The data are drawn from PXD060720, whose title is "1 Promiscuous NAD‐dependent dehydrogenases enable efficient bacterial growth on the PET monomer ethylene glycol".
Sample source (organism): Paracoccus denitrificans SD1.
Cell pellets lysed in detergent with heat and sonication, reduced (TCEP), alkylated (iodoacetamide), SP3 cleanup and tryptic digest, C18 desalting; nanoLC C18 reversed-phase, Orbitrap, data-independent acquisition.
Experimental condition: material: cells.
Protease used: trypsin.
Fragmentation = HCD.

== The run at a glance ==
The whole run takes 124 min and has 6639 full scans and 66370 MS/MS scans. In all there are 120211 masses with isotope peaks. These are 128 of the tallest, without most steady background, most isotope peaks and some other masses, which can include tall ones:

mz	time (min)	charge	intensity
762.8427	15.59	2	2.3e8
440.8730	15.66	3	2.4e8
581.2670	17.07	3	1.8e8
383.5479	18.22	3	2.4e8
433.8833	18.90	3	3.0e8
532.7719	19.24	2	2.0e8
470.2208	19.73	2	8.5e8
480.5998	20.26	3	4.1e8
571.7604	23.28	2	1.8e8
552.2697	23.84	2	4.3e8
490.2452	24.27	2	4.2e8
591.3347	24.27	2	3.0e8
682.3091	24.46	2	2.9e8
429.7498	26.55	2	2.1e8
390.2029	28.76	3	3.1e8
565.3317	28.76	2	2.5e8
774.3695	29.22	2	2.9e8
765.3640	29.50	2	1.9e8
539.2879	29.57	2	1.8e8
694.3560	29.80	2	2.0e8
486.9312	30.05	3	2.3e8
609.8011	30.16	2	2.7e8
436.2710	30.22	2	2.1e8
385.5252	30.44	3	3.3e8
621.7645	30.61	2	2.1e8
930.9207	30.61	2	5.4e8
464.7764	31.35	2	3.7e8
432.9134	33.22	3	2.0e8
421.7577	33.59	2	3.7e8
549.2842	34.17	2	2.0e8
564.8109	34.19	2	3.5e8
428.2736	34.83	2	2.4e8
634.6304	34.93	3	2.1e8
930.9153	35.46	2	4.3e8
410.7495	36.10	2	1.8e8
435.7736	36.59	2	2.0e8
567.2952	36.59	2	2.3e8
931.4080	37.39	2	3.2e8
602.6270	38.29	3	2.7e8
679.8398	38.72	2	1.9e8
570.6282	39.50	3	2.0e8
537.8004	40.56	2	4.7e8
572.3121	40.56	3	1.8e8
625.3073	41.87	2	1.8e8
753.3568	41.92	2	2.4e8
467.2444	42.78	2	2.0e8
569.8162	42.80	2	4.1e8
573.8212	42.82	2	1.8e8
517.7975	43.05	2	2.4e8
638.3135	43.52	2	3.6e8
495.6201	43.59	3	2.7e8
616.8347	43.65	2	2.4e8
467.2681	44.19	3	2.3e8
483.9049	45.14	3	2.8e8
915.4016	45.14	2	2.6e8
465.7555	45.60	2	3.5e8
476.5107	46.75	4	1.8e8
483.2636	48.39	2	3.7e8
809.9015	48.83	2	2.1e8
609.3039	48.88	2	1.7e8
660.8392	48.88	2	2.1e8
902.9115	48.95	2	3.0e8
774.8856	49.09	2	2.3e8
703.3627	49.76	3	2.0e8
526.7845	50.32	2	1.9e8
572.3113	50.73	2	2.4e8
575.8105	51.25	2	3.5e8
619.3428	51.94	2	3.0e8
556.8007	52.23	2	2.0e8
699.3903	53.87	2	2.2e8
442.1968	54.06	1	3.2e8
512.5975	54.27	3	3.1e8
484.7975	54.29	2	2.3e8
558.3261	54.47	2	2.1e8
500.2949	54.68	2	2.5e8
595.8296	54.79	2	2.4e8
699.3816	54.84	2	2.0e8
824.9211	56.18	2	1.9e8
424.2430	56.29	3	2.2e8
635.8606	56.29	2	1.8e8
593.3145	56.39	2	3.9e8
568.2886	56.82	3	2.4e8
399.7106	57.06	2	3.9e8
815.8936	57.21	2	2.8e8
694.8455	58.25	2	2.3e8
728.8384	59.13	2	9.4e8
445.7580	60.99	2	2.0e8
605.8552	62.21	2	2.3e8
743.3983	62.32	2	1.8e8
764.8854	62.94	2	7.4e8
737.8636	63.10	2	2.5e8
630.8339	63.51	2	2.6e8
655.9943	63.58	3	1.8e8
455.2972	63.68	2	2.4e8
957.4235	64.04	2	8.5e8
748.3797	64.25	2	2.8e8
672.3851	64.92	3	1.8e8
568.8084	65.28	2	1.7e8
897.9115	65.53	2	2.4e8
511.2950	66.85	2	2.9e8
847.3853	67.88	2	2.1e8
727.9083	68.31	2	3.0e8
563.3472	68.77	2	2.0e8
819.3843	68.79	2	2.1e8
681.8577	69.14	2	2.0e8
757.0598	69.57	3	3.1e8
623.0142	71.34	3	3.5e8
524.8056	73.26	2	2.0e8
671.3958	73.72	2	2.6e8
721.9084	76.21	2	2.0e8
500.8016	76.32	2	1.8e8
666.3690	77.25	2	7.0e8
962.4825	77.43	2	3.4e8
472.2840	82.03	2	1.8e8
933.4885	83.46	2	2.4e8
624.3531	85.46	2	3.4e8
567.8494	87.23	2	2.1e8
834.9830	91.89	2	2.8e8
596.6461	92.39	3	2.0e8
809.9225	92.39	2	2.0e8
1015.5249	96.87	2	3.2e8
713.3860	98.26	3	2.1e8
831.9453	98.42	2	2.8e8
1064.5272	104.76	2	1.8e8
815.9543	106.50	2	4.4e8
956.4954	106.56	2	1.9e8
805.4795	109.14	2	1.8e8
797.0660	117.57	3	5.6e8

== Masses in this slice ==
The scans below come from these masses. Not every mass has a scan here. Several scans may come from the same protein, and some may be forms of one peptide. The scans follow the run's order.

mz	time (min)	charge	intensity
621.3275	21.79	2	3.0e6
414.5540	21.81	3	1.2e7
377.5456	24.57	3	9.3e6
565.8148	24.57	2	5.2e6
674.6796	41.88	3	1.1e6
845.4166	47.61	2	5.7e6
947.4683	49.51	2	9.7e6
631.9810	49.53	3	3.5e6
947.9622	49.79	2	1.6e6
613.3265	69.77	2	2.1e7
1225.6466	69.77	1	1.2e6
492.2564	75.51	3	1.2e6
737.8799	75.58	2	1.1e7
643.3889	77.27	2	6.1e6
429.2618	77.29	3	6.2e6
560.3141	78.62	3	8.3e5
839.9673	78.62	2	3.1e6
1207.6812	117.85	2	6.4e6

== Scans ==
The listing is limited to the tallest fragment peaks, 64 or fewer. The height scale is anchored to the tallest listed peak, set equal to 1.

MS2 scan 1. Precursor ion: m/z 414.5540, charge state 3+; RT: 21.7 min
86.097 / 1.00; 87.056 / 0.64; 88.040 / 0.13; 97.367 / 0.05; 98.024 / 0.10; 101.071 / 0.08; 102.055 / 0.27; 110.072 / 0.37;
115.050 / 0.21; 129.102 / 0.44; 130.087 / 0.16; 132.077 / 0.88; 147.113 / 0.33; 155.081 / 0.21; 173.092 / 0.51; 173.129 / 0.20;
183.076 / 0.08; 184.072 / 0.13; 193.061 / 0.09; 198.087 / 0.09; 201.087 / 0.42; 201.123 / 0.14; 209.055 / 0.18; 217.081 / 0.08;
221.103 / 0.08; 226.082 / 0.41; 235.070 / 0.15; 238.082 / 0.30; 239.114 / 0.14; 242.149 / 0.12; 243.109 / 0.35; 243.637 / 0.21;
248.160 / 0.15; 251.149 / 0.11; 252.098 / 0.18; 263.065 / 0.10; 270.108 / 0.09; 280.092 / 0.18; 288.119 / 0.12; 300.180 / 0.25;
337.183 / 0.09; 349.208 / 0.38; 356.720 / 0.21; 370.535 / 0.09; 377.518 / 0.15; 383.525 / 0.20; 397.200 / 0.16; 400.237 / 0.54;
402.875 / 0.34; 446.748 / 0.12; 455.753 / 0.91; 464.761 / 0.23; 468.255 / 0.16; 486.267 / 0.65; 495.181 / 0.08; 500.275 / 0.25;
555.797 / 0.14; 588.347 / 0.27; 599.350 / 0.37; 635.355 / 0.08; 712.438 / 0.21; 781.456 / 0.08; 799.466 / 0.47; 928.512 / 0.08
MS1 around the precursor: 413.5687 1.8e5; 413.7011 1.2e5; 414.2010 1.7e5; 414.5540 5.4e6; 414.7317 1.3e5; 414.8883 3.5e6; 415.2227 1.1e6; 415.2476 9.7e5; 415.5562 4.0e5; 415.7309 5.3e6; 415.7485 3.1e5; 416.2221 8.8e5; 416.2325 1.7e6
Fragment assignments: {"147.11": "y1", "248.16": "y2", "349.21": "y3", "486.27": "y4", "243.64": "y4 2+", "599.35": "y5", "300.18": "y5 2+", "712.44": "y6", "356.72": "y6 2+", "799.47": "y7", "400.24": "y7 2+", "928.51": "y8", "464.76": "y8 2+", "500.28": "y9 2+", "243.11": "b2", "129.10": "y1-H2O", "130.09": "y1-NH3", "468.26": "y4-H2O", "781.46": "y7-H2O", "455.75": "y8-H2O 2+", "555.80": "y10-NH3 2+", "226.08": "b2-NH3", "87.06": "a1", "173.09": "int(AE-CO)", "173.13": "int(SL-CO)", "183.08": "int(AE-H2O)", "201.09": "int(AE)", "201.12": "int(SL)", "217.08": "int(ES)", "221.10": "int(HT-H2O)", "239.11": "int(HT)", "251.15": "int(IH)", "270.11": "int(AES-H2O)", "288.12": "int(AES)", "86.10": "L/I immonium", "101.07": "Q immonium", "102.06": "E immonium", "110.07": "H immonium"}
Candidates, best first:
1) NQAESLIHTTK	99%

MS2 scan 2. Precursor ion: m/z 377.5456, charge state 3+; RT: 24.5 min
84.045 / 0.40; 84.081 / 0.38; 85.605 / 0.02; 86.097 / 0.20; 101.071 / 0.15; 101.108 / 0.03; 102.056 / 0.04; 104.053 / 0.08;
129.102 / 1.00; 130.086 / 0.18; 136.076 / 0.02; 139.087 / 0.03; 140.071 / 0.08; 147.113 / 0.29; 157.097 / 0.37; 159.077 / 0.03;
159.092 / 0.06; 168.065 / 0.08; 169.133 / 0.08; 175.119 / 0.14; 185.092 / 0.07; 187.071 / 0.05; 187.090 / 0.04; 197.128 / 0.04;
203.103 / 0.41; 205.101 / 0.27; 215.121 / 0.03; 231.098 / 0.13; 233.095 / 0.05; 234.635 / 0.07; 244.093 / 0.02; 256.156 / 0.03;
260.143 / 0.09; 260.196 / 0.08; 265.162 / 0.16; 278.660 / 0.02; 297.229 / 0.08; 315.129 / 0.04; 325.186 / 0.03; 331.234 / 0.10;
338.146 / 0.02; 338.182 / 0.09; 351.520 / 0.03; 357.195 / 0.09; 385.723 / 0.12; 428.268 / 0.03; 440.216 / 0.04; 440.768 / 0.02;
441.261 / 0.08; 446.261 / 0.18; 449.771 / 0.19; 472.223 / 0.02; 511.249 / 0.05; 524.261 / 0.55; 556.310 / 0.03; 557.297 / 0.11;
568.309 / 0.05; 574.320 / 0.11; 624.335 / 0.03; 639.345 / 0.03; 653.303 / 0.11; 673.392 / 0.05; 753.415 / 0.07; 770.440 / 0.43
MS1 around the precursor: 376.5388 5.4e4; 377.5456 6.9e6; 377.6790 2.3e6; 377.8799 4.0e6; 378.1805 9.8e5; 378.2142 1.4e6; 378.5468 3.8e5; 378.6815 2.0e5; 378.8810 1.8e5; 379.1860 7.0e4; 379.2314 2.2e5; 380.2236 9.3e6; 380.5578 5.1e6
Fragment assignments: {"147.11": "y1", "260.20": "y2", "331.23": "y3", "446.26": "y4", "574.32": "y5", "673.39": "y6", "770.44": "y7", "385.72": "y7 2+", "449.77": "y8 2+", "233.10": "b2", "129.10": "y1-H2O", "130.09": "y1-NH3", "215.12": "y4-NH3 2+", "556.31": "y5-H2O", "557.30": "y5-NH3", "278.66": "y5-H2O 2+", "753.42": "y7-NH3", "440.77": "y8-H2O 2+", "441.26": "y8-NH3 2+", "205.10": "a2", "315.13": "int(QDA)", "325.19": "int(PVQ)", "357.20": "int(MKP)", "440.22": "int(PVQD)", "511.25": "int(PVQDA)", "624.34": "int(PVQDAL)", "84.05": "Q-NH3 immonium", "84.08": "K-NH3 immonium", "86.10": "L/I immonium", "101.07": "Q immonium", "101.11": "K immonium", "104.05": "M immonium"}
Candidates, best first:
1) TMKPVQDALK	99%

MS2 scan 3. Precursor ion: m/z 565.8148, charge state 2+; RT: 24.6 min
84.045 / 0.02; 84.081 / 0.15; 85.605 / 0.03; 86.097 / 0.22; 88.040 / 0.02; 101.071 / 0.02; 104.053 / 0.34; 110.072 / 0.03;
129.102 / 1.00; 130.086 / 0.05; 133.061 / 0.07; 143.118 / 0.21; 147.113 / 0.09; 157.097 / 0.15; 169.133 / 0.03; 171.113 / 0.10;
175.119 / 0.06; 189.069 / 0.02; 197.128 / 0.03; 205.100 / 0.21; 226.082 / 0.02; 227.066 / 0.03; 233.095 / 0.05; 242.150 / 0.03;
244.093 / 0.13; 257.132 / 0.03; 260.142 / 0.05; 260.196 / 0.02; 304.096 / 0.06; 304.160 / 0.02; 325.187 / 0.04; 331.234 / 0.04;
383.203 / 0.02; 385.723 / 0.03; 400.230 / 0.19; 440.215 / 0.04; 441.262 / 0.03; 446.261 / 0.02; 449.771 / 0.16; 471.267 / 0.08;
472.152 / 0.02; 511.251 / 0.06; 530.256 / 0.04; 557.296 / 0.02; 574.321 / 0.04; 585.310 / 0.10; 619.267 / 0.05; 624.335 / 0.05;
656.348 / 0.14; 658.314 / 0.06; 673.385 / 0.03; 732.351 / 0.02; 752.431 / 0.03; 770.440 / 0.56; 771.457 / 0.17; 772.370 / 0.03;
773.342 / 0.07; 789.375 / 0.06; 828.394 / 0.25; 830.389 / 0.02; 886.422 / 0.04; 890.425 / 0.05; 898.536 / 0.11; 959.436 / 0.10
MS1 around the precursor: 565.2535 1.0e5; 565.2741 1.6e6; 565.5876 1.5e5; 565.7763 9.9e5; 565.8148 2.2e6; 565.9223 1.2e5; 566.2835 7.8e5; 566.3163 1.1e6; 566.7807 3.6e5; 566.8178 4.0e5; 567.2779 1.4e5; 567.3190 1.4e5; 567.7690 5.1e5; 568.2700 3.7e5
Same neutral mass as scan 2, in a different charge state and at about the same time. Shared peaks include scan 2's y2, y3, y4, y5, y6, y7, y7 2+ and y8 2+.
Fragment assignments: {"147.11": "y1", "260.20": "y2", "331.23": "y3", "446.26": "y4", "574.32": "y5", "673.39": "y6", "770.44": "y7", "385.72": "y7 2+", "898.54": "y8", "449.77": "y8 2+", "233.10": "b2", "129.10": "y1-H2O", "130.09": "y1-NH3", "752.43": "y7-H2O", "441.26": "y8-NH3 2+", "205.10": "a2", "557.30": "parent-NH3 2+", "325.19": "int(PVQ)", "440.22": "int(PVQD)", "511.25": "int(PVQDA)", "624.34": "int(PVQDAL)", "84.05": "Q-NH3 immonium", "84.08": "K-NH3 immonium", "86.10": "L/I immonium", "88.04": "D immonium", "101.07": "Q immonium", "104.05": "M immonium"}
Candidates, best first:
1) TMKPVQDALK	99%
Further peaks fit a co-eluting peptide: GLMGDANAPAGR (2+), giving b2 171.11, y1 175.12, y4 400.23, y5 471.27, y6 585.31, y7 656.35, y9 828.39, y10 959.44

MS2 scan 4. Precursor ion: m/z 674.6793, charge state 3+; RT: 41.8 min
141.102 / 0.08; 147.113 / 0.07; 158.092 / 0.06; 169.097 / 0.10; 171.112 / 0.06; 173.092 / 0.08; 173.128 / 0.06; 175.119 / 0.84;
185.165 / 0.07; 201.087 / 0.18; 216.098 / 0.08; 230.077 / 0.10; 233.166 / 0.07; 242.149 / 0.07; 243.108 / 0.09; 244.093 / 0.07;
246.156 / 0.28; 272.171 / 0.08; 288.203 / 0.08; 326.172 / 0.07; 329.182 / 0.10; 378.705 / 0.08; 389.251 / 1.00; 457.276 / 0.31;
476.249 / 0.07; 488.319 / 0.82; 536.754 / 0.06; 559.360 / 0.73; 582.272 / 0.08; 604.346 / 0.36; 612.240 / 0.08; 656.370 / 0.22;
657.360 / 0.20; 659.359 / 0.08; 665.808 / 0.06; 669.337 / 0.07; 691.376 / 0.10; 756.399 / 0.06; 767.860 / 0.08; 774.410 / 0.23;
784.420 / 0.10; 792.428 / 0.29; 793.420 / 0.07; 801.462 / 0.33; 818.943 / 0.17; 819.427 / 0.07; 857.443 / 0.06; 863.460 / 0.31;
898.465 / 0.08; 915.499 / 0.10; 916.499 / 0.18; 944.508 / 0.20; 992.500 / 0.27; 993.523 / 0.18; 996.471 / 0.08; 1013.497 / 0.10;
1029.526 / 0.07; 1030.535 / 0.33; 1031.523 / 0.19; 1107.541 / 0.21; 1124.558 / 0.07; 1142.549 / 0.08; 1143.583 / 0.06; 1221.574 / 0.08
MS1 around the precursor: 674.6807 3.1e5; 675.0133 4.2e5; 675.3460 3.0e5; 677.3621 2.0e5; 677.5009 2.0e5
Fragment assignments: {"175.12": "y1", "288.20": "y2", "389.25": "y3", "488.32": "y4", "559.36": "y5", "801.46": "y7", "915.50": "y8", "1030.54": "y9", "457.28": "b4", "604.35": "b5", "691.38": "b6", "792.43": "b7", "863.46": "b8", "992.50": "b9", "1107.54": "b10", "1221.57": "b11", "767.86": "b14 2+", "158.09": "y1-NH3", "656.37": "y6-NH3", "784.42": "y7-NH3", "898.47": "y8-NH3", "1013.50": "y9-NH3", "1142.55": "y10-NH3", "774.41": "b7-H2O", "171.11": "int(AV)", "173.09": "int(TA)", "201.09": "int(AE)", "216.10": "int(SQ)", "230.08": "int(DN)", "242.15": "int(QI)", "243.11": "int(NQ)", "329.18": "int(SQI)", "476.25": "int(SQIF)"}
Candidates, best first:
1) KSQIFSTAEDNQNAVTIR	99%

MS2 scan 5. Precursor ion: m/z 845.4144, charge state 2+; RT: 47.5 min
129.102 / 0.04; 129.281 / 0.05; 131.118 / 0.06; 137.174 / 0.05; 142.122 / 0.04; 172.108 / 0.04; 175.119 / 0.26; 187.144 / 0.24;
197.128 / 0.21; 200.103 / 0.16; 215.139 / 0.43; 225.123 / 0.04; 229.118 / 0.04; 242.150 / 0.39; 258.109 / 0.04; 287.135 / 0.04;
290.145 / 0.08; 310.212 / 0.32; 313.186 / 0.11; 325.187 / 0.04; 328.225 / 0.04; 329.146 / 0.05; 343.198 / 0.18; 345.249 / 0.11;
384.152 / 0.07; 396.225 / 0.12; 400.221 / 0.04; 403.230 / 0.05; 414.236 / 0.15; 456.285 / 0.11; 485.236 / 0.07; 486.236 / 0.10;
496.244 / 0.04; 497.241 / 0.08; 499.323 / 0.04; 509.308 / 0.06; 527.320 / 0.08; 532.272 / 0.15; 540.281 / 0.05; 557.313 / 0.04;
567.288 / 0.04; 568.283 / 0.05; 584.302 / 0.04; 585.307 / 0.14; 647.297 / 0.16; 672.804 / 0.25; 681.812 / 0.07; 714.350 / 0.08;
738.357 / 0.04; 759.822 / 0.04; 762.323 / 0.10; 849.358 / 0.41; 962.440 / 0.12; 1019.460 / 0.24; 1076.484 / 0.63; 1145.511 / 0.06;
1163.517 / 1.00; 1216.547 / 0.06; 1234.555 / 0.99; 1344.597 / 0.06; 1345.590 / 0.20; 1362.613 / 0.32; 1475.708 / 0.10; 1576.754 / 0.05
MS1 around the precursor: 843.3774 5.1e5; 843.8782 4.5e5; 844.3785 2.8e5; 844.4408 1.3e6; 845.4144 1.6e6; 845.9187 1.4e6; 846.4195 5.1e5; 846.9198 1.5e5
Fragment assignments: {"175.12": "y1", "290.15": "y2", "403.23": "y3", "532.27": "y4", "647.30": "y5", "762.32": "y6", "849.36": "y7", "962.44": "y8", "1019.46": "y9", "1076.48": "y10", "1163.52": "y11", "1234.56": "y12", "1362.61": "y13", "681.81": "y13 2+", "1475.71": "y14", "738.36": "y14 2+", "1576.75": "y15", "215.14": "b2", "328.23": "b3", "456.29": "b4", "527.32": "b5", "1145.51": "y11-H2O", "1216.55": "y12-H2O", "1344.60": "y13-H2O", "1345.59": "y13-NH3", "672.80": "y13-H2O 2+", "197.13": "b2-H2O", "310.21": "b3-H2O", "509.31": "b5-H2O", "187.14": "a2", "499.32": "a5", "172.11": "int(QA-CO)", "200.10": "int(QA)", "229.12": "int(ID)", "242.15": "int(IQ)", "287.14": "int(QAS)", "313.19": "int(IQA)", "325.19": "int(TIQ-H2O)", "343.20": "int(TIQ)", "400.22": "int(IQAS)", "414.24": "int(TIQA)"}
Candidates, best first:
1) ITIQASGGLSDDEIDR	99%

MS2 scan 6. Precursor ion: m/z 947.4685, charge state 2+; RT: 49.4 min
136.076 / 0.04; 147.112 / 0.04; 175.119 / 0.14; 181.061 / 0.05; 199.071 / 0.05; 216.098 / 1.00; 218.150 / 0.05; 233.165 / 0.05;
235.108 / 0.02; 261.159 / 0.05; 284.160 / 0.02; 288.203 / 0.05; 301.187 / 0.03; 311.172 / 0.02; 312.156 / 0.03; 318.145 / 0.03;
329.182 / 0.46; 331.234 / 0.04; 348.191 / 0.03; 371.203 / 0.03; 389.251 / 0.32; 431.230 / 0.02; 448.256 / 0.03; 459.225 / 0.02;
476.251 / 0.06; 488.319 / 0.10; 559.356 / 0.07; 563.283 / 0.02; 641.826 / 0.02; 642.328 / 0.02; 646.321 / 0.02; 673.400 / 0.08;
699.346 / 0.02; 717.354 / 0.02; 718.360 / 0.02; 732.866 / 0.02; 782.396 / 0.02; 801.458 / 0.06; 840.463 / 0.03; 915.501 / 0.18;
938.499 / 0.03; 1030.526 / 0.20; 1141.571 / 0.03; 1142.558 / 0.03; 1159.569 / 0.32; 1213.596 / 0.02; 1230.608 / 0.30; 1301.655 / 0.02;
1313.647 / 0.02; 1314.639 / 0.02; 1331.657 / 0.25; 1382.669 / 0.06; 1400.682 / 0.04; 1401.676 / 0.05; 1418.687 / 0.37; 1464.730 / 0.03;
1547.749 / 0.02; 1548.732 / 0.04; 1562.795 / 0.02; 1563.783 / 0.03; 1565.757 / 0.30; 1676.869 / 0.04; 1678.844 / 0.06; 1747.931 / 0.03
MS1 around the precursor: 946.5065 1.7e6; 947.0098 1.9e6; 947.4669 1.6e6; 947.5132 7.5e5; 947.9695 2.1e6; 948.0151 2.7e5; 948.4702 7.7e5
Relative to scan 4, the neutral mass is about 128.09 Da lighter. Shared peaks include scan 4's y1, y2, y3, y4, y5, y7, y8 and y9. Shifted by that mass: scan 4's b4 to 329.18 (b3 here), b5 to 476.25 (b4 here), b6 to 563.28 (b5 here).
Fragment assignments: {"175.12": "y1", "288.20": "y2", "389.25": "y3", "488.32": "y4", "559.36": "y5", "673.40": "y6", "801.46": "y7", "915.50": "y8", "1030.53": "y9", "1159.57": "y10", "1230.61": "y11", "1331.66": "y12", "1418.69": "y13", "1565.76": "y14", "1678.84": "y15", "216.10": "b2", "329.18": "b3", "476.25": "b4", "563.28": "b5", "1313.65": "y12-H2O", "1314.64": "y12-NH3", "1400.68": "y13-H2O", "1547.75": "y14-H2O", "1548.73": "y14-NH3", "199.07": "b2-NH3", "311.17": "b3-H2O", "312.16": "b3-NH3", "459.23": "b4-NH3", "646.32": "b6-H2O", "717.35": "b7-H2O", "301.19": "a3", "448.26": "a4", "233.17": "int(IF-CO)", "235.11": "int(FS)", "261.16": "int(IF)", "348.19": "int(IFS)", "1401.68": "y13-H2O M+1"}
Candidates, best first:
1) SQIFSTAEDNQNAVTIR	99%

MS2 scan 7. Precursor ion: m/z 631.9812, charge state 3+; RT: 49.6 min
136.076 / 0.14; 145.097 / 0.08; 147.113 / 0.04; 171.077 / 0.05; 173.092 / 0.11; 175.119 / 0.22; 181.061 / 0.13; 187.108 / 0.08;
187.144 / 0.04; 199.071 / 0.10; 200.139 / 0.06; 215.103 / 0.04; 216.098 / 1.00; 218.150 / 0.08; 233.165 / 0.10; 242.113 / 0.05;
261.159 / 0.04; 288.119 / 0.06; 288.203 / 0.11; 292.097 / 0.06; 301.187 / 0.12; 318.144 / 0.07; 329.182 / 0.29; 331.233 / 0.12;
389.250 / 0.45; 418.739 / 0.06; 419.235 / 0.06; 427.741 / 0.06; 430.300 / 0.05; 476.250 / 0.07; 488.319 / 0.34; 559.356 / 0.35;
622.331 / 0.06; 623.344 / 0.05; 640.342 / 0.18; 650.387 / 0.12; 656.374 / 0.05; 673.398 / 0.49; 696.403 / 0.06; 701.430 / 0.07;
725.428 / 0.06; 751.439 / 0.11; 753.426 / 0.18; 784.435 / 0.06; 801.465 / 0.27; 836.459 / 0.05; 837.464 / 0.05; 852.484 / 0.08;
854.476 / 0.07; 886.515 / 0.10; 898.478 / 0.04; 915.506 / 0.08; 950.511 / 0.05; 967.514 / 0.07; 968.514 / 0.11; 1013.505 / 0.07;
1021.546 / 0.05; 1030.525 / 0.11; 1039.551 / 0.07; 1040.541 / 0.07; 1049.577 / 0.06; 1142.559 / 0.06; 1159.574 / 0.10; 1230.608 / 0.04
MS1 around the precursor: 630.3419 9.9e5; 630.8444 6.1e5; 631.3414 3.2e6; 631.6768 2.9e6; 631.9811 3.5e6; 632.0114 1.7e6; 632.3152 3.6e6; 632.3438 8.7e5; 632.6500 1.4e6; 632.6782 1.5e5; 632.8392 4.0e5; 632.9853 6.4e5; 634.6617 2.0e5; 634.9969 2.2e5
The same neutral mass as scan 6, in a different charge state and at about the same time. Recurring here: scan 6's y3, y4, y5, y6, y8, y9, y10 and y11.
Fragment assignments: {"175.12": "y1", "288.20": "y2", "389.25": "y3", "488.32": "y4", "559.36": "y5", "673.40": "y6", "915.51": "y8", "1030.53": "y9", "1159.57": "y10", "1230.61": "y11", "216.10": "b2", "329.18": "b3", "476.25": "b4", "656.37": "y6-NH3", "784.44": "y7-NH3", "898.48": "y8-NH3", "1013.51": "y9-NH3", "199.07": "b2-NH3", "301.19": "a3", "145.10": "int(TA-CO)", "173.09": "int(TA)", "233.17": "int(IF-CO)", "261.16": "int(IF)"}
Candidates, best first:
1) SQIFSTAEDNQNAVTIR	99%
Further peaks fit a co-eluting peptide: VDRPATITADTTGYVLAK (3+), giving y1 147.11, b2 215.10, y2 218.15, y3 331.23, y4 430.30, b6 640.34, y6 650.39, y7 751.44, b7 753.43, y8 852.48, b8 854.48, y9 967.51, b10 1040.54

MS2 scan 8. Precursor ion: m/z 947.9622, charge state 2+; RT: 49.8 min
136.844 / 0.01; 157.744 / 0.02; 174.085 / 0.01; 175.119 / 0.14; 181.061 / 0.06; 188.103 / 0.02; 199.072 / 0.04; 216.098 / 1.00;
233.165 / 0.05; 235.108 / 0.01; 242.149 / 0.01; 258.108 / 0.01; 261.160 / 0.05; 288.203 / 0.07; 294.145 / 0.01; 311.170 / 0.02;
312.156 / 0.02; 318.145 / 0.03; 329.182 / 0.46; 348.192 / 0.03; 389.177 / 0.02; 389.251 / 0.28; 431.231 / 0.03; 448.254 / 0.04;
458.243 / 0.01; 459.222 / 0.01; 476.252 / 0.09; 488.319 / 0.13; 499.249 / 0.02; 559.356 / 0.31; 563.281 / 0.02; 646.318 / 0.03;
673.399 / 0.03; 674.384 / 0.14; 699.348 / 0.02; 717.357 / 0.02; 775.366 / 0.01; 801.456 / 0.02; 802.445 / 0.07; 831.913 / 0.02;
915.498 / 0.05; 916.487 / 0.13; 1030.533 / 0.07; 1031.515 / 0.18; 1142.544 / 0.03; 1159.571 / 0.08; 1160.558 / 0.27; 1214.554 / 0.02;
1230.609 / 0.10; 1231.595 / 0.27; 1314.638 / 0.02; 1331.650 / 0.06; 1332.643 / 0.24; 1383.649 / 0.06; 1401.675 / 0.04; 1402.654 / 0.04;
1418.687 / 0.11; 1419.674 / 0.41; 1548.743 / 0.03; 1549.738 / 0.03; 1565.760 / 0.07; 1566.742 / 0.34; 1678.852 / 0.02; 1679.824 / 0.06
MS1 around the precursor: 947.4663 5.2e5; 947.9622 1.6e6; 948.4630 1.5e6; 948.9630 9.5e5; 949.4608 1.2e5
Relative to scan 6, the neutral mass is about 0.99 Da heavier. Recurring here: that scan's b3, b4, b5, y1, y2, y3, y4 and y5. Moved by the same mass: scan 6's y6 to 674.38, y7 to 802.45, y8 to 916.49, y9 to 1031.52, y10 to 1160.56.
Fragment assignments: {"175.12": "y1", "288.20": "y2", "389.25": "y3", "488.32": "y4", "559.36": "y5", "674.38": "y6", "802.45": "y7", "916.49": "y8", "1031.52": "y9", "1160.56": "y10", "1231.60": "y11", "1332.64": "y12", "1419.67": "y13", "1566.74": "y14", "1679.82": "y15", "216.10": "b2", "329.18": "b3", "476.25": "b4", "563.28": "b5", "1142.54": "y10-H2O", "1214.55": "y11-NH3", "1314.64": "y12-H2O", "1402.65": "y13-NH3", "1548.74": "y14-H2O", "775.37": "y14-NH3 2+", "199.07": "b2-NH3", "311.17": "b3-H2O", "312.16": "b3-NH3", "458.24": "b4-H2O", "459.22": "b4-NH3", "646.32": "b6-H2O", "717.36": "b7-H2O", "188.10": "a2", "448.25": "a4", "233.17": "int(IF-CO)", "235.11": "int(FS)", "242.15": "int(QI)", "261.16": "int(IF)", "348.19": "int(IFS)", "1549.74": "y14-H2O M+1"}
Candidates, best first:
1) SQIFSTAEDNQN[+0.9840]AVTIR	90%
2) SQIFSTAEDN[+0.9840]QNAVTIR	10%
The doubt is over which residue is modified.

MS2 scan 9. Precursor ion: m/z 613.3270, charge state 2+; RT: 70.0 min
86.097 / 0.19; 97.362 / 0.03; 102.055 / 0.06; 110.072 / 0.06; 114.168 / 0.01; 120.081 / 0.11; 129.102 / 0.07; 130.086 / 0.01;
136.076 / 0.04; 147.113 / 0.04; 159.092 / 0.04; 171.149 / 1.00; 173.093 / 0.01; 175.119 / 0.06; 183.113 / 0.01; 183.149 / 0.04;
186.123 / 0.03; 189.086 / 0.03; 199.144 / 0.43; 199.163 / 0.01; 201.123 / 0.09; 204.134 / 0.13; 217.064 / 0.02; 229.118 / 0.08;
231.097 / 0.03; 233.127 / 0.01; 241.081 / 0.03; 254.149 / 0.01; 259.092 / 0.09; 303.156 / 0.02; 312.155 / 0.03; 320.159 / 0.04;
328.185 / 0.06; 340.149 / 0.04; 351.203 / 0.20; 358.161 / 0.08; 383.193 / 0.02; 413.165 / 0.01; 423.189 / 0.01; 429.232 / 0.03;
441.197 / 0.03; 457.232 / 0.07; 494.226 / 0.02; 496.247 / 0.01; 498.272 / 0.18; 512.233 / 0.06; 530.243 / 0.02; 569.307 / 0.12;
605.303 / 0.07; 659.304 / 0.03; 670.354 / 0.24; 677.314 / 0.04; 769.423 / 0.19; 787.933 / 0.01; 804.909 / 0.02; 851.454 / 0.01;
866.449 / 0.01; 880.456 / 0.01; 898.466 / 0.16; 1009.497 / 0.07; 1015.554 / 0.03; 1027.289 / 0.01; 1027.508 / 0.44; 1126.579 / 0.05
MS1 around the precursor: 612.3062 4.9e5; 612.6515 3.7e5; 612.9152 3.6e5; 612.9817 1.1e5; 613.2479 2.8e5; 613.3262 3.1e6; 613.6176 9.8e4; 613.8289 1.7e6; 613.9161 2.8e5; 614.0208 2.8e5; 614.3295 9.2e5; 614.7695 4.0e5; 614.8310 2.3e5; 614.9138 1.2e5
Fragment assignments: {"147.11": "y1", "204.13": "y2", "351.20": "y3", "498.27": "y4", "569.31": "y5", "670.35": "y6", "769.42": "y7", "898.47": "y8", "1027.51": "y9", "1126.58": "y10", "199.14": "b2", "328.19": "b3", "457.23": "b4", "129.10": "y1-H2O", "130.09": "y1-NH3", "186.12": "y2-H2O", "880.46": "y8-H2O", "1009.50": "y9-H2O", "171.15": "a2", "429.23": "a4", "173.09": "int(TA)", "183.11": "int(VT-H2O)", "201.12": "int(VT)", "229.12": "int(VE)", "231.10": "int(EE-CO)", "241.08": "int(EE-H2O)", "259.09": "int(EE)", "320.16": "int(TAF)", "340.15": "int(VEE-H2O)", "358.16": "int(VEE)", "102.06": "E immonium", "120.08": "F immonium"}
Candidates, best first:
1) VVEEVTAFFGK	99%

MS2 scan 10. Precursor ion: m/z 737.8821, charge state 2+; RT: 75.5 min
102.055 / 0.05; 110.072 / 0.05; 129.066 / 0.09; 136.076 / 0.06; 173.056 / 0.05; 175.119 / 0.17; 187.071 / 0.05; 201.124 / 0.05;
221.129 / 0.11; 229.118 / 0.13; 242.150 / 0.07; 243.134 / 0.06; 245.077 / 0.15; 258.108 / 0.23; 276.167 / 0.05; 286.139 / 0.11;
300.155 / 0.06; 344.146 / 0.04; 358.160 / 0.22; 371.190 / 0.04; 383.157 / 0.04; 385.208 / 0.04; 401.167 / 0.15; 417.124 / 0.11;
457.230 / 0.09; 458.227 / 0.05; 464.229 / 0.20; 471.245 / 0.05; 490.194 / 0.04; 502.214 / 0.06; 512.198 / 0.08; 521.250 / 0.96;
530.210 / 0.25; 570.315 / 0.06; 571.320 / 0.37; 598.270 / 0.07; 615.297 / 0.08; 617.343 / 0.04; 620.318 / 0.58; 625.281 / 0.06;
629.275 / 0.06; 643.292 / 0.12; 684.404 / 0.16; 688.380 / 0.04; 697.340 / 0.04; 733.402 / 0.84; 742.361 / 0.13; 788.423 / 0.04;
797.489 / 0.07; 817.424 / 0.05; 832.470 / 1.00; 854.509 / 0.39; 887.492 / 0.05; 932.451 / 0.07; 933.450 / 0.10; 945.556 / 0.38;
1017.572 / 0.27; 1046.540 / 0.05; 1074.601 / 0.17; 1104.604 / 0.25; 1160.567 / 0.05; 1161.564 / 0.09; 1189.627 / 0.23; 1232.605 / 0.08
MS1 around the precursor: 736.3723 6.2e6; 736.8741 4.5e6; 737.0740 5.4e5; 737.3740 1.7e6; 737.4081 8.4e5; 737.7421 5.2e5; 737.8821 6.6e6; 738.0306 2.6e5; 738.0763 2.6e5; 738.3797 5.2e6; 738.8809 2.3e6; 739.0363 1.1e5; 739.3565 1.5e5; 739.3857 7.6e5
Fragment assignments: {"175.12": "y1", "276.17": "y2", "464.23": "y4", "521.25": "y5", "620.32": "y6", "733.40": "y7", "832.47": "y8", "945.56": "y9", "1074.60": "y10", "1189.63": "y11", "173.06": "b2", "286.14": "b3", "401.17": "b4", "530.21": "b5", "643.29": "b6", "742.36": "b7", "383.16": "b4-H2O", "512.20": "b5-H2O", "625.28": "b6-H2O", "502.21": "a5", "615.30": "a6", "201.12": "int(DI-CO)", "229.12": "int(DI)", "243.13": "int(EI)", "245.08": "int(DE)", "344.15": "int(DID)", "358.16": "int(IDE)", "457.23": "int(DEIV)", "471.25": "int(IDEI)", "102.06": "E immonium"}
Candidates, best first:
1) GDIDEIVLVGGMTR	99%

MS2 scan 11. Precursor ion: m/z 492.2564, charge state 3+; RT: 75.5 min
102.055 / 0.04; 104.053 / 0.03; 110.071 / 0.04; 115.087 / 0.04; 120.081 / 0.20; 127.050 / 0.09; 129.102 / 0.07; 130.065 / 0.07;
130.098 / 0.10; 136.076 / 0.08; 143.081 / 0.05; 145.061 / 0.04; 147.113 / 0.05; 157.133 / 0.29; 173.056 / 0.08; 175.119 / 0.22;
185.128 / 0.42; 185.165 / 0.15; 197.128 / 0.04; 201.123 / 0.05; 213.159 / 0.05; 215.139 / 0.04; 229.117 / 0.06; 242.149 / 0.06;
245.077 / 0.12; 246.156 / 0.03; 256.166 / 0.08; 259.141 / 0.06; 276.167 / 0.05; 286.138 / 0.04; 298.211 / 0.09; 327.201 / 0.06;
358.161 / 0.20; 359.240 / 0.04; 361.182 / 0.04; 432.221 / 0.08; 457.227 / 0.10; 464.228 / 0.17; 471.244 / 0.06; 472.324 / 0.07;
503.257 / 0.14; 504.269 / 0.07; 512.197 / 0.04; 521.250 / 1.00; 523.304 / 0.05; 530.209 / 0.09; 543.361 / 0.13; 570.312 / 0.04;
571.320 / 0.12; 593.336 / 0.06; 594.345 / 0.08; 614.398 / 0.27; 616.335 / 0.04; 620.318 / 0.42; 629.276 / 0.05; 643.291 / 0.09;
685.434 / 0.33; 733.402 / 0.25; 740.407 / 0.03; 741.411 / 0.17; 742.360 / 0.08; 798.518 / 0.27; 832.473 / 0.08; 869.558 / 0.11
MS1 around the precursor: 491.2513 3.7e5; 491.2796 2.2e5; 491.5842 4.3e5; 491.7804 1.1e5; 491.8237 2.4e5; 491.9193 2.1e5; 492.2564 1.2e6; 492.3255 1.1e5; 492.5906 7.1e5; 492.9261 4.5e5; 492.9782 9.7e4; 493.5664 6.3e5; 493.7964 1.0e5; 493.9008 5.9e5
The same neutral mass as scan 10, at another charge and at about the same time. Shared peaks include scan 10's b7, y1, y2, y4, y5, y6, y7 and y8.
Fragment assignments: {"175.12": "y1", "276.17": "y2", "464.23": "y4", "521.25": "y5", "620.32": "y6", "733.40": "y7", "832.47": "y8", "173.06": "b2", "286.14": "b3", "530.21": "b5", "643.29": "b6", "742.36": "b7", "259.14": "y2-NH3", "512.20": "b5-H2O", "145.06": "a2", "327.20": "int(LVGG)", "358.16": "int(IDE)", "457.23": "int(DEIV)", "471.24": "int(IDEI)", "102.06": "E immonium", "104.05": "M immonium"}
Candidates, best first:
1) GDIDEIVLVGGMTR	99%

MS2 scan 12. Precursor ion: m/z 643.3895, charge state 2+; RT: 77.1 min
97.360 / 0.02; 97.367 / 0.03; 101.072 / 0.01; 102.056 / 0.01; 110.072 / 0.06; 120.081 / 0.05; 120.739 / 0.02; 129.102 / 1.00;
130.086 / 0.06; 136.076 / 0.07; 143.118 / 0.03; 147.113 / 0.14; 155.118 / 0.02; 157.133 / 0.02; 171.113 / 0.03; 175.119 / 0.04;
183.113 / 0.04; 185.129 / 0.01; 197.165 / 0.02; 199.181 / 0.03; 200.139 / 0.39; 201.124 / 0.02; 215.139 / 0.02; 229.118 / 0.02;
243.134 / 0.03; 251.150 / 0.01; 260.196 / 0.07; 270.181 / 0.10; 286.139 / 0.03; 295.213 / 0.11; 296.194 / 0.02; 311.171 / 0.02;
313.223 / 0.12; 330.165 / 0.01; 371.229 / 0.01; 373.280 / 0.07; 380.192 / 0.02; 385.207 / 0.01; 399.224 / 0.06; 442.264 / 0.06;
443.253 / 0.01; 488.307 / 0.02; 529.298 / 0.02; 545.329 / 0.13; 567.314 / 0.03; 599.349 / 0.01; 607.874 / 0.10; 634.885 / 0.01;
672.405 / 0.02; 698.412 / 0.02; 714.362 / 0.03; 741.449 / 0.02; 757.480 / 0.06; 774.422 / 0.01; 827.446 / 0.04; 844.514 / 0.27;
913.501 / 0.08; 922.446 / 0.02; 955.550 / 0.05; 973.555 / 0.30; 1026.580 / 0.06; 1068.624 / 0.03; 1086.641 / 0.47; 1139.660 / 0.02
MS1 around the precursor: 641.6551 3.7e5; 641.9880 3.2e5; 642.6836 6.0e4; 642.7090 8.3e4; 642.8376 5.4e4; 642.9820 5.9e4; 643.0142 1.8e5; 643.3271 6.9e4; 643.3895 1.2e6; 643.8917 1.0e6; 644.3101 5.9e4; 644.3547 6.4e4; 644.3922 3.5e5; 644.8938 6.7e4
Fragment assignments: {"147.11": "y1", "260.20": "y2", "373.28": "y3", "488.31": "y4", "545.33": "y5", "757.48": "y7", "844.51": "y8", "973.56": "y9", "1086.64": "y10", "607.87": "y11 2+", "200.14": "b2", "313.22": "b3", "442.26": "b4", "529.30": "b5", "741.45": "b7", "371.23": "b7 2+", "913.50": "b9", "1026.58": "b10", "1139.66": "b11", "129.10": "y1-H2O", "130.09": "y1-NH3", "955.55": "y9-H2O", "1068.62": "y10-H2O", "183.11": "b2-NH3", "295.21": "b3-H2O", "296.19": "b3-NH3", "201.12": "int(SL)", "215.14": "int(LE-CO)", "229.12": "int(DL)", "243.13": "int(LE)", "270.18": "int(LVG)", "286.14": "int(GDL)", "330.17": "int(LES)", "385.21": "int(LVGD)", "399.22": "int(GDLI)", "443.25": "int(LESL)", "102.06": "E immonium"}
Candidates, best first:
1) AKLESLVGDLIK	99%

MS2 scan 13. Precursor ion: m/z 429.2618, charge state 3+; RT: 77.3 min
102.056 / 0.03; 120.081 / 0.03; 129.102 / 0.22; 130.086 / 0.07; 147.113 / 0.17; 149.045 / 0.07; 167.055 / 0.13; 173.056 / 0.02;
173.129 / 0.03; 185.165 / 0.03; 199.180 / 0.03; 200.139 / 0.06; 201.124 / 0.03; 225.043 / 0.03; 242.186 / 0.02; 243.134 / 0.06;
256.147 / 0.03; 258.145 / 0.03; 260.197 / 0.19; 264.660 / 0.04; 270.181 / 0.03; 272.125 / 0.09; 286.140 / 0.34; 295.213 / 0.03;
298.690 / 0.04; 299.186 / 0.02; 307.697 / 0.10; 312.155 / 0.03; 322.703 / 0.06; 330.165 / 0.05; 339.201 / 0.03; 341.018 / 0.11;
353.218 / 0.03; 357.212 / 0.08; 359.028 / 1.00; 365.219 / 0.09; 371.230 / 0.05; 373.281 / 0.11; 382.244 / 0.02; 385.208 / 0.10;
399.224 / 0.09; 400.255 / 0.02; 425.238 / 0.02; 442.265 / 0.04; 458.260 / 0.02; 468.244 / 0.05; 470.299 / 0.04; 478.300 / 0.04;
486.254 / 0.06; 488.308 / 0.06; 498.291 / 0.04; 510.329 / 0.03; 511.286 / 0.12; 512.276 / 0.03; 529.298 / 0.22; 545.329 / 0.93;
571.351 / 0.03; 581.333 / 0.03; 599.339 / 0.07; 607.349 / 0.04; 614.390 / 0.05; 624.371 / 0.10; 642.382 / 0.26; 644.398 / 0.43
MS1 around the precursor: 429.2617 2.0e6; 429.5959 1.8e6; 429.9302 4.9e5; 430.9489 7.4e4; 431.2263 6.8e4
The same neutral mass as scan 12, at another charge and at about the same time. Shared peaks include scan 12's b4, b5, b7 2+, y1, y2, y3, y4 and y5.
Fragment assignments: {"147.11": "y1", "260.20": "y2", "373.28": "y3", "488.31": "y4", "545.33": "y5", "644.40": "y6", "322.70": "y6 2+", "200.14": "b2", "442.27": "b4", "529.30": "b5", "642.38": "b6", "371.23": "b7 2+", "129.10": "y1-H2O", "130.09": "y1-NH3", "242.19": "y2-H2O", "470.30": "y4-H2O", "295.21": "b3-H2O", "425.24": "b4-NH3", "511.29": "b5-H2O", "512.28": "b5-NH3", "256.15": "b5-H2O 2+", "624.37": "b6-H2O", "614.39": "a6", "173.06": "int(GD)", "173.13": "int(SL-CO)", "201.12": "int(SL)", "243.13": "int(LE)", "270.18": "int(LVG)", "272.13": "int(VGD)", "286.14": "int(GDL)", "312.16": "int(LES-H2O)", "330.17": "int(LES)", "357.21": "int(SLVG)", "385.21": "int(LVGD)", "399.22": "int(GDLI)", "458.26": "int(KLES)", "102.06": "E immonium"}
Candidates, best first:
1) AKLESLVGDLIK	99%

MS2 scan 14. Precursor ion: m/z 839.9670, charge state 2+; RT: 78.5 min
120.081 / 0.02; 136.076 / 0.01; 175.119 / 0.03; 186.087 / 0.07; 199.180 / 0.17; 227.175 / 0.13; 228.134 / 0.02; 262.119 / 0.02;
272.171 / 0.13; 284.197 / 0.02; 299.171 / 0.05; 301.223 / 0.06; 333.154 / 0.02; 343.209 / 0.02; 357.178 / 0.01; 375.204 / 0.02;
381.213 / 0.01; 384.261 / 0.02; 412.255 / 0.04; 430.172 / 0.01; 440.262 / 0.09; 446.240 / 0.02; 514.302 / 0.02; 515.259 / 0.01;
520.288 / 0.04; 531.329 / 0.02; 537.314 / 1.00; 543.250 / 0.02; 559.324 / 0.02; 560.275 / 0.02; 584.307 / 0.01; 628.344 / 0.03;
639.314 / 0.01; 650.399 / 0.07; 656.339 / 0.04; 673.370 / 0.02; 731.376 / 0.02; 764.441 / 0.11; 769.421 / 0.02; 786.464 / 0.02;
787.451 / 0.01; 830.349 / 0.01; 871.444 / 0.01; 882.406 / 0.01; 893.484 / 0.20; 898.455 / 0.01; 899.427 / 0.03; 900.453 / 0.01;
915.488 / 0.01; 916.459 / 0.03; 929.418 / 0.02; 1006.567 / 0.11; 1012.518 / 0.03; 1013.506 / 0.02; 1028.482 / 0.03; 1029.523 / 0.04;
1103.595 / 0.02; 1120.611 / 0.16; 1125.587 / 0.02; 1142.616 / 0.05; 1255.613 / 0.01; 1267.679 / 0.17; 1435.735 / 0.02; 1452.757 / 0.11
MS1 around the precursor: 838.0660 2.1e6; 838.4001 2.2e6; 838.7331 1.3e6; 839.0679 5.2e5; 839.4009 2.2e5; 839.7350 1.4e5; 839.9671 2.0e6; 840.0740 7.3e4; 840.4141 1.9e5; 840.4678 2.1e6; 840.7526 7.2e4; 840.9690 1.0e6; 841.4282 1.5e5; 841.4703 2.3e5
Fragment assignments: {"175.12": "y1", "272.17": "y2", "343.21": "y3", "440.26": "y4", "537.31": "y5", "650.40": "y6", "764.44": "y7", "893.48": "y8", "1006.57": "y9", "1120.61": "y10", "1267.68": "y11", "1452.76": "y13", "227.18": "b2", "284.20": "b3", "412.26": "b4", "559.32": "b5", "673.37": "b6", "915.49": "b8", "1142.62": "b10", "520.29": "y5-NH3", "1435.74": "y13-NH3", "656.34": "b6-NH3", "769.42": "b7-NH3", "1012.52": "b9-NH3", "1125.59": "b10-NH3", "199.18": "a2", "384.26": "a4", "531.33": "a5", "186.09": "int(GQ)", "228.13": "int(NL)", "262.12": "int(FN)", "299.17": "int(LGQ)", "333.15": "int(GQF)", "357.18": "int(NLE)", "375.20": "int(FNL)", "446.24": "int(LGQF)", "120.08": "F immonium"}
Candidates, best first:
1) LLGQFNLENIPPAPR	99%

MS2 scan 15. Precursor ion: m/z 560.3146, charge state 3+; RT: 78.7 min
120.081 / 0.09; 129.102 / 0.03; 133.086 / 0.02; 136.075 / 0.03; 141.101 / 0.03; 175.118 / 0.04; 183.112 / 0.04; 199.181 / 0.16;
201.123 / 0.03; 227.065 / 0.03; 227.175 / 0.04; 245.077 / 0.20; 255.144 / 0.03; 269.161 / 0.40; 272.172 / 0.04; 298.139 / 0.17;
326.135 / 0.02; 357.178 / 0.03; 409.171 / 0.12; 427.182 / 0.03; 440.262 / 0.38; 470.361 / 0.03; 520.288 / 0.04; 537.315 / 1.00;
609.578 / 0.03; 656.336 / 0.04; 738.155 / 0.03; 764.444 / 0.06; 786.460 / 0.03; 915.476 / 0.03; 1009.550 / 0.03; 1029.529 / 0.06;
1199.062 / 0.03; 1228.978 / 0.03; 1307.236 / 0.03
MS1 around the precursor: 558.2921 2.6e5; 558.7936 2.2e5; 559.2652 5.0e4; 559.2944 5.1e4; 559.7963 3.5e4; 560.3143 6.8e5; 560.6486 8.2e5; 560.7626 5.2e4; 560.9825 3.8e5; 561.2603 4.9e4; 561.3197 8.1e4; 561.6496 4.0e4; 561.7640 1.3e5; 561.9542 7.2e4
The same neutral mass as scan 14, in a different charge state and at about the same time. The peaks in common include that scan's b2, y1, y2, y4, y5 and y7.
Fragment assignments: {"175.12": "y1", "272.17": "y2", "440.26": "y4", "537.32": "y5", "269.16": "y5 2+", "764.44": "y7", "227.18": "b2", "786.46": "b7", "1029.53": "b9", "255.14": "y2-NH3", "520.29": "y5-NH3", "656.34": "b6-NH3", "199.18": "a2", "357.18": "int(NLE)", "120.08": "F immonium"}
Candidates, best first:
1) LLGQFNLENIPPAPR	99%

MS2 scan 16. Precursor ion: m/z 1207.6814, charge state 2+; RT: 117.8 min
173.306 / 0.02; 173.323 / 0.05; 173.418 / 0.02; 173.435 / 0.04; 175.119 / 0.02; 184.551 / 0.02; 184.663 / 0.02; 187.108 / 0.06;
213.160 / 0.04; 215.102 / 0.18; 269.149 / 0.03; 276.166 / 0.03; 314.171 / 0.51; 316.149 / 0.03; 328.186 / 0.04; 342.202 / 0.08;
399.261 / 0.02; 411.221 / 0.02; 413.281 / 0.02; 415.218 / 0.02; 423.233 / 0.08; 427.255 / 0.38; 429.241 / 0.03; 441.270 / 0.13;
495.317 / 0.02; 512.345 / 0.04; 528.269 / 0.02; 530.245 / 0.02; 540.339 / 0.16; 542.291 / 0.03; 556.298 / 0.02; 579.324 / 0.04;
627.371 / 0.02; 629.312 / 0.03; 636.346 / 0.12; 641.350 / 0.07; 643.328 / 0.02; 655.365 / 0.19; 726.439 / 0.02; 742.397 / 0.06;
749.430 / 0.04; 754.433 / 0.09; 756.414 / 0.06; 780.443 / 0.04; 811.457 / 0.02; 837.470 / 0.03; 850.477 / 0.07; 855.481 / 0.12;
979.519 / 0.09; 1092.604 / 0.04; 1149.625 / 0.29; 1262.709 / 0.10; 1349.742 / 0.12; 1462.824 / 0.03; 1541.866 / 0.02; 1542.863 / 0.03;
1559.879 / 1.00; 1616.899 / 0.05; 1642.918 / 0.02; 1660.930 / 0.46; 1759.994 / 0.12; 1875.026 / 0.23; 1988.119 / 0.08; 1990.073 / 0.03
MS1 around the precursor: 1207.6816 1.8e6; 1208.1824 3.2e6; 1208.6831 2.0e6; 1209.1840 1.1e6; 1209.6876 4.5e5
Fragment assignments: {"175.12": "y1", "276.17": "y2", "423.23": "y3", "579.32": "y5", "636.35": "y6", "749.43": "y7", "850.48": "y8", "979.52": "y9", "1092.60": "y10", "1149.63": "y11", "1262.71": "y12", "1349.74": "y13", "1462.82": "y14", "1559.88": "y15", "780.44": "y15 2+", "1660.93": "y16", "1759.99": "y17", "1875.03": "y18", "1988.12": "y19", "215.10": "b2", "314.17": "b3", "427.26": "b4", "540.34": "b5", "655.37": "b6", "754.43": "b7", "855.48": "b8", "1541.87": "y15-H2O", "1542.86": "y15-NH3", "1642.92": "y16-H2O", "837.47": "b8-H2O", "187.11": "a2", "399.26": "a4", "512.35": "a5", "627.37": "a6", "726.44": "a7", "213.16": "int(VL)", "316.15": "int(DVT)", "328.19": "int(LDV)", "342.20": "int(LLD)", "441.27": "int(VLLD)"}
Candidates, best first:
1) DVVLLDVTPLSLGIETLGGVFTR	99%

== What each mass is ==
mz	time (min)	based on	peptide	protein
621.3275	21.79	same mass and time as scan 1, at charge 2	NQAESLIHTTK	dnaK
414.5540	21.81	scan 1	NQAESLIHTTK	dnaK
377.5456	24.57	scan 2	TMKPVQDALK	dnaK
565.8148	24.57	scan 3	TMKPVQDALK	dnaK
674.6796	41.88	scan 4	KSQIFSTAEDNQNAVTIR	dnaK
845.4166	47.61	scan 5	ITIQASGGLSDDEIDR	dnaK
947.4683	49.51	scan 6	SQIFSTAEDNQNAVTIR	dnaK
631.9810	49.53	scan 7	SQIFSTAEDNQNAVTIR	dnaK
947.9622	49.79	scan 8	SQIFSTAEDNQN[+0.9840]AVTIR (site uncertain)	dnaK
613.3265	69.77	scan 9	VVEEVTAFFGK	dnaK
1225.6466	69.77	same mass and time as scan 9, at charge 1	VVEEVTAFFGK	dnaK
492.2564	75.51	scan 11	GDIDEIVLVGGMTR	dnaK
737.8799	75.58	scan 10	GDIDEIVLVGGMTR	dnaK
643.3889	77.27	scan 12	AKLESLVGDLIK	dnaK
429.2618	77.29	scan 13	AKLESLVGDLIK	dnaK
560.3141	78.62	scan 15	LLGQFNLENIPPAPR	dnaK
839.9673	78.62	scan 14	LLGQFNLENIPPAPR	dnaK
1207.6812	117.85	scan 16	DVVLLDVTPLSLGIETLGGVFTR	dnaK

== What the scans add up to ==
- Scans 1, 2, 3, 4, 5, 6, 7, 8, 9, 10, 11, 12, 13, 14, 15 and 16: 10 peptides of Chaperone protein DnaK (dnaK, A1B4E9). These scans cover residues 299-310, 312-321, 328-341, 345-355, 384-406, 418-435, 449-463, 495-510 and 533-543 of its 638 residues.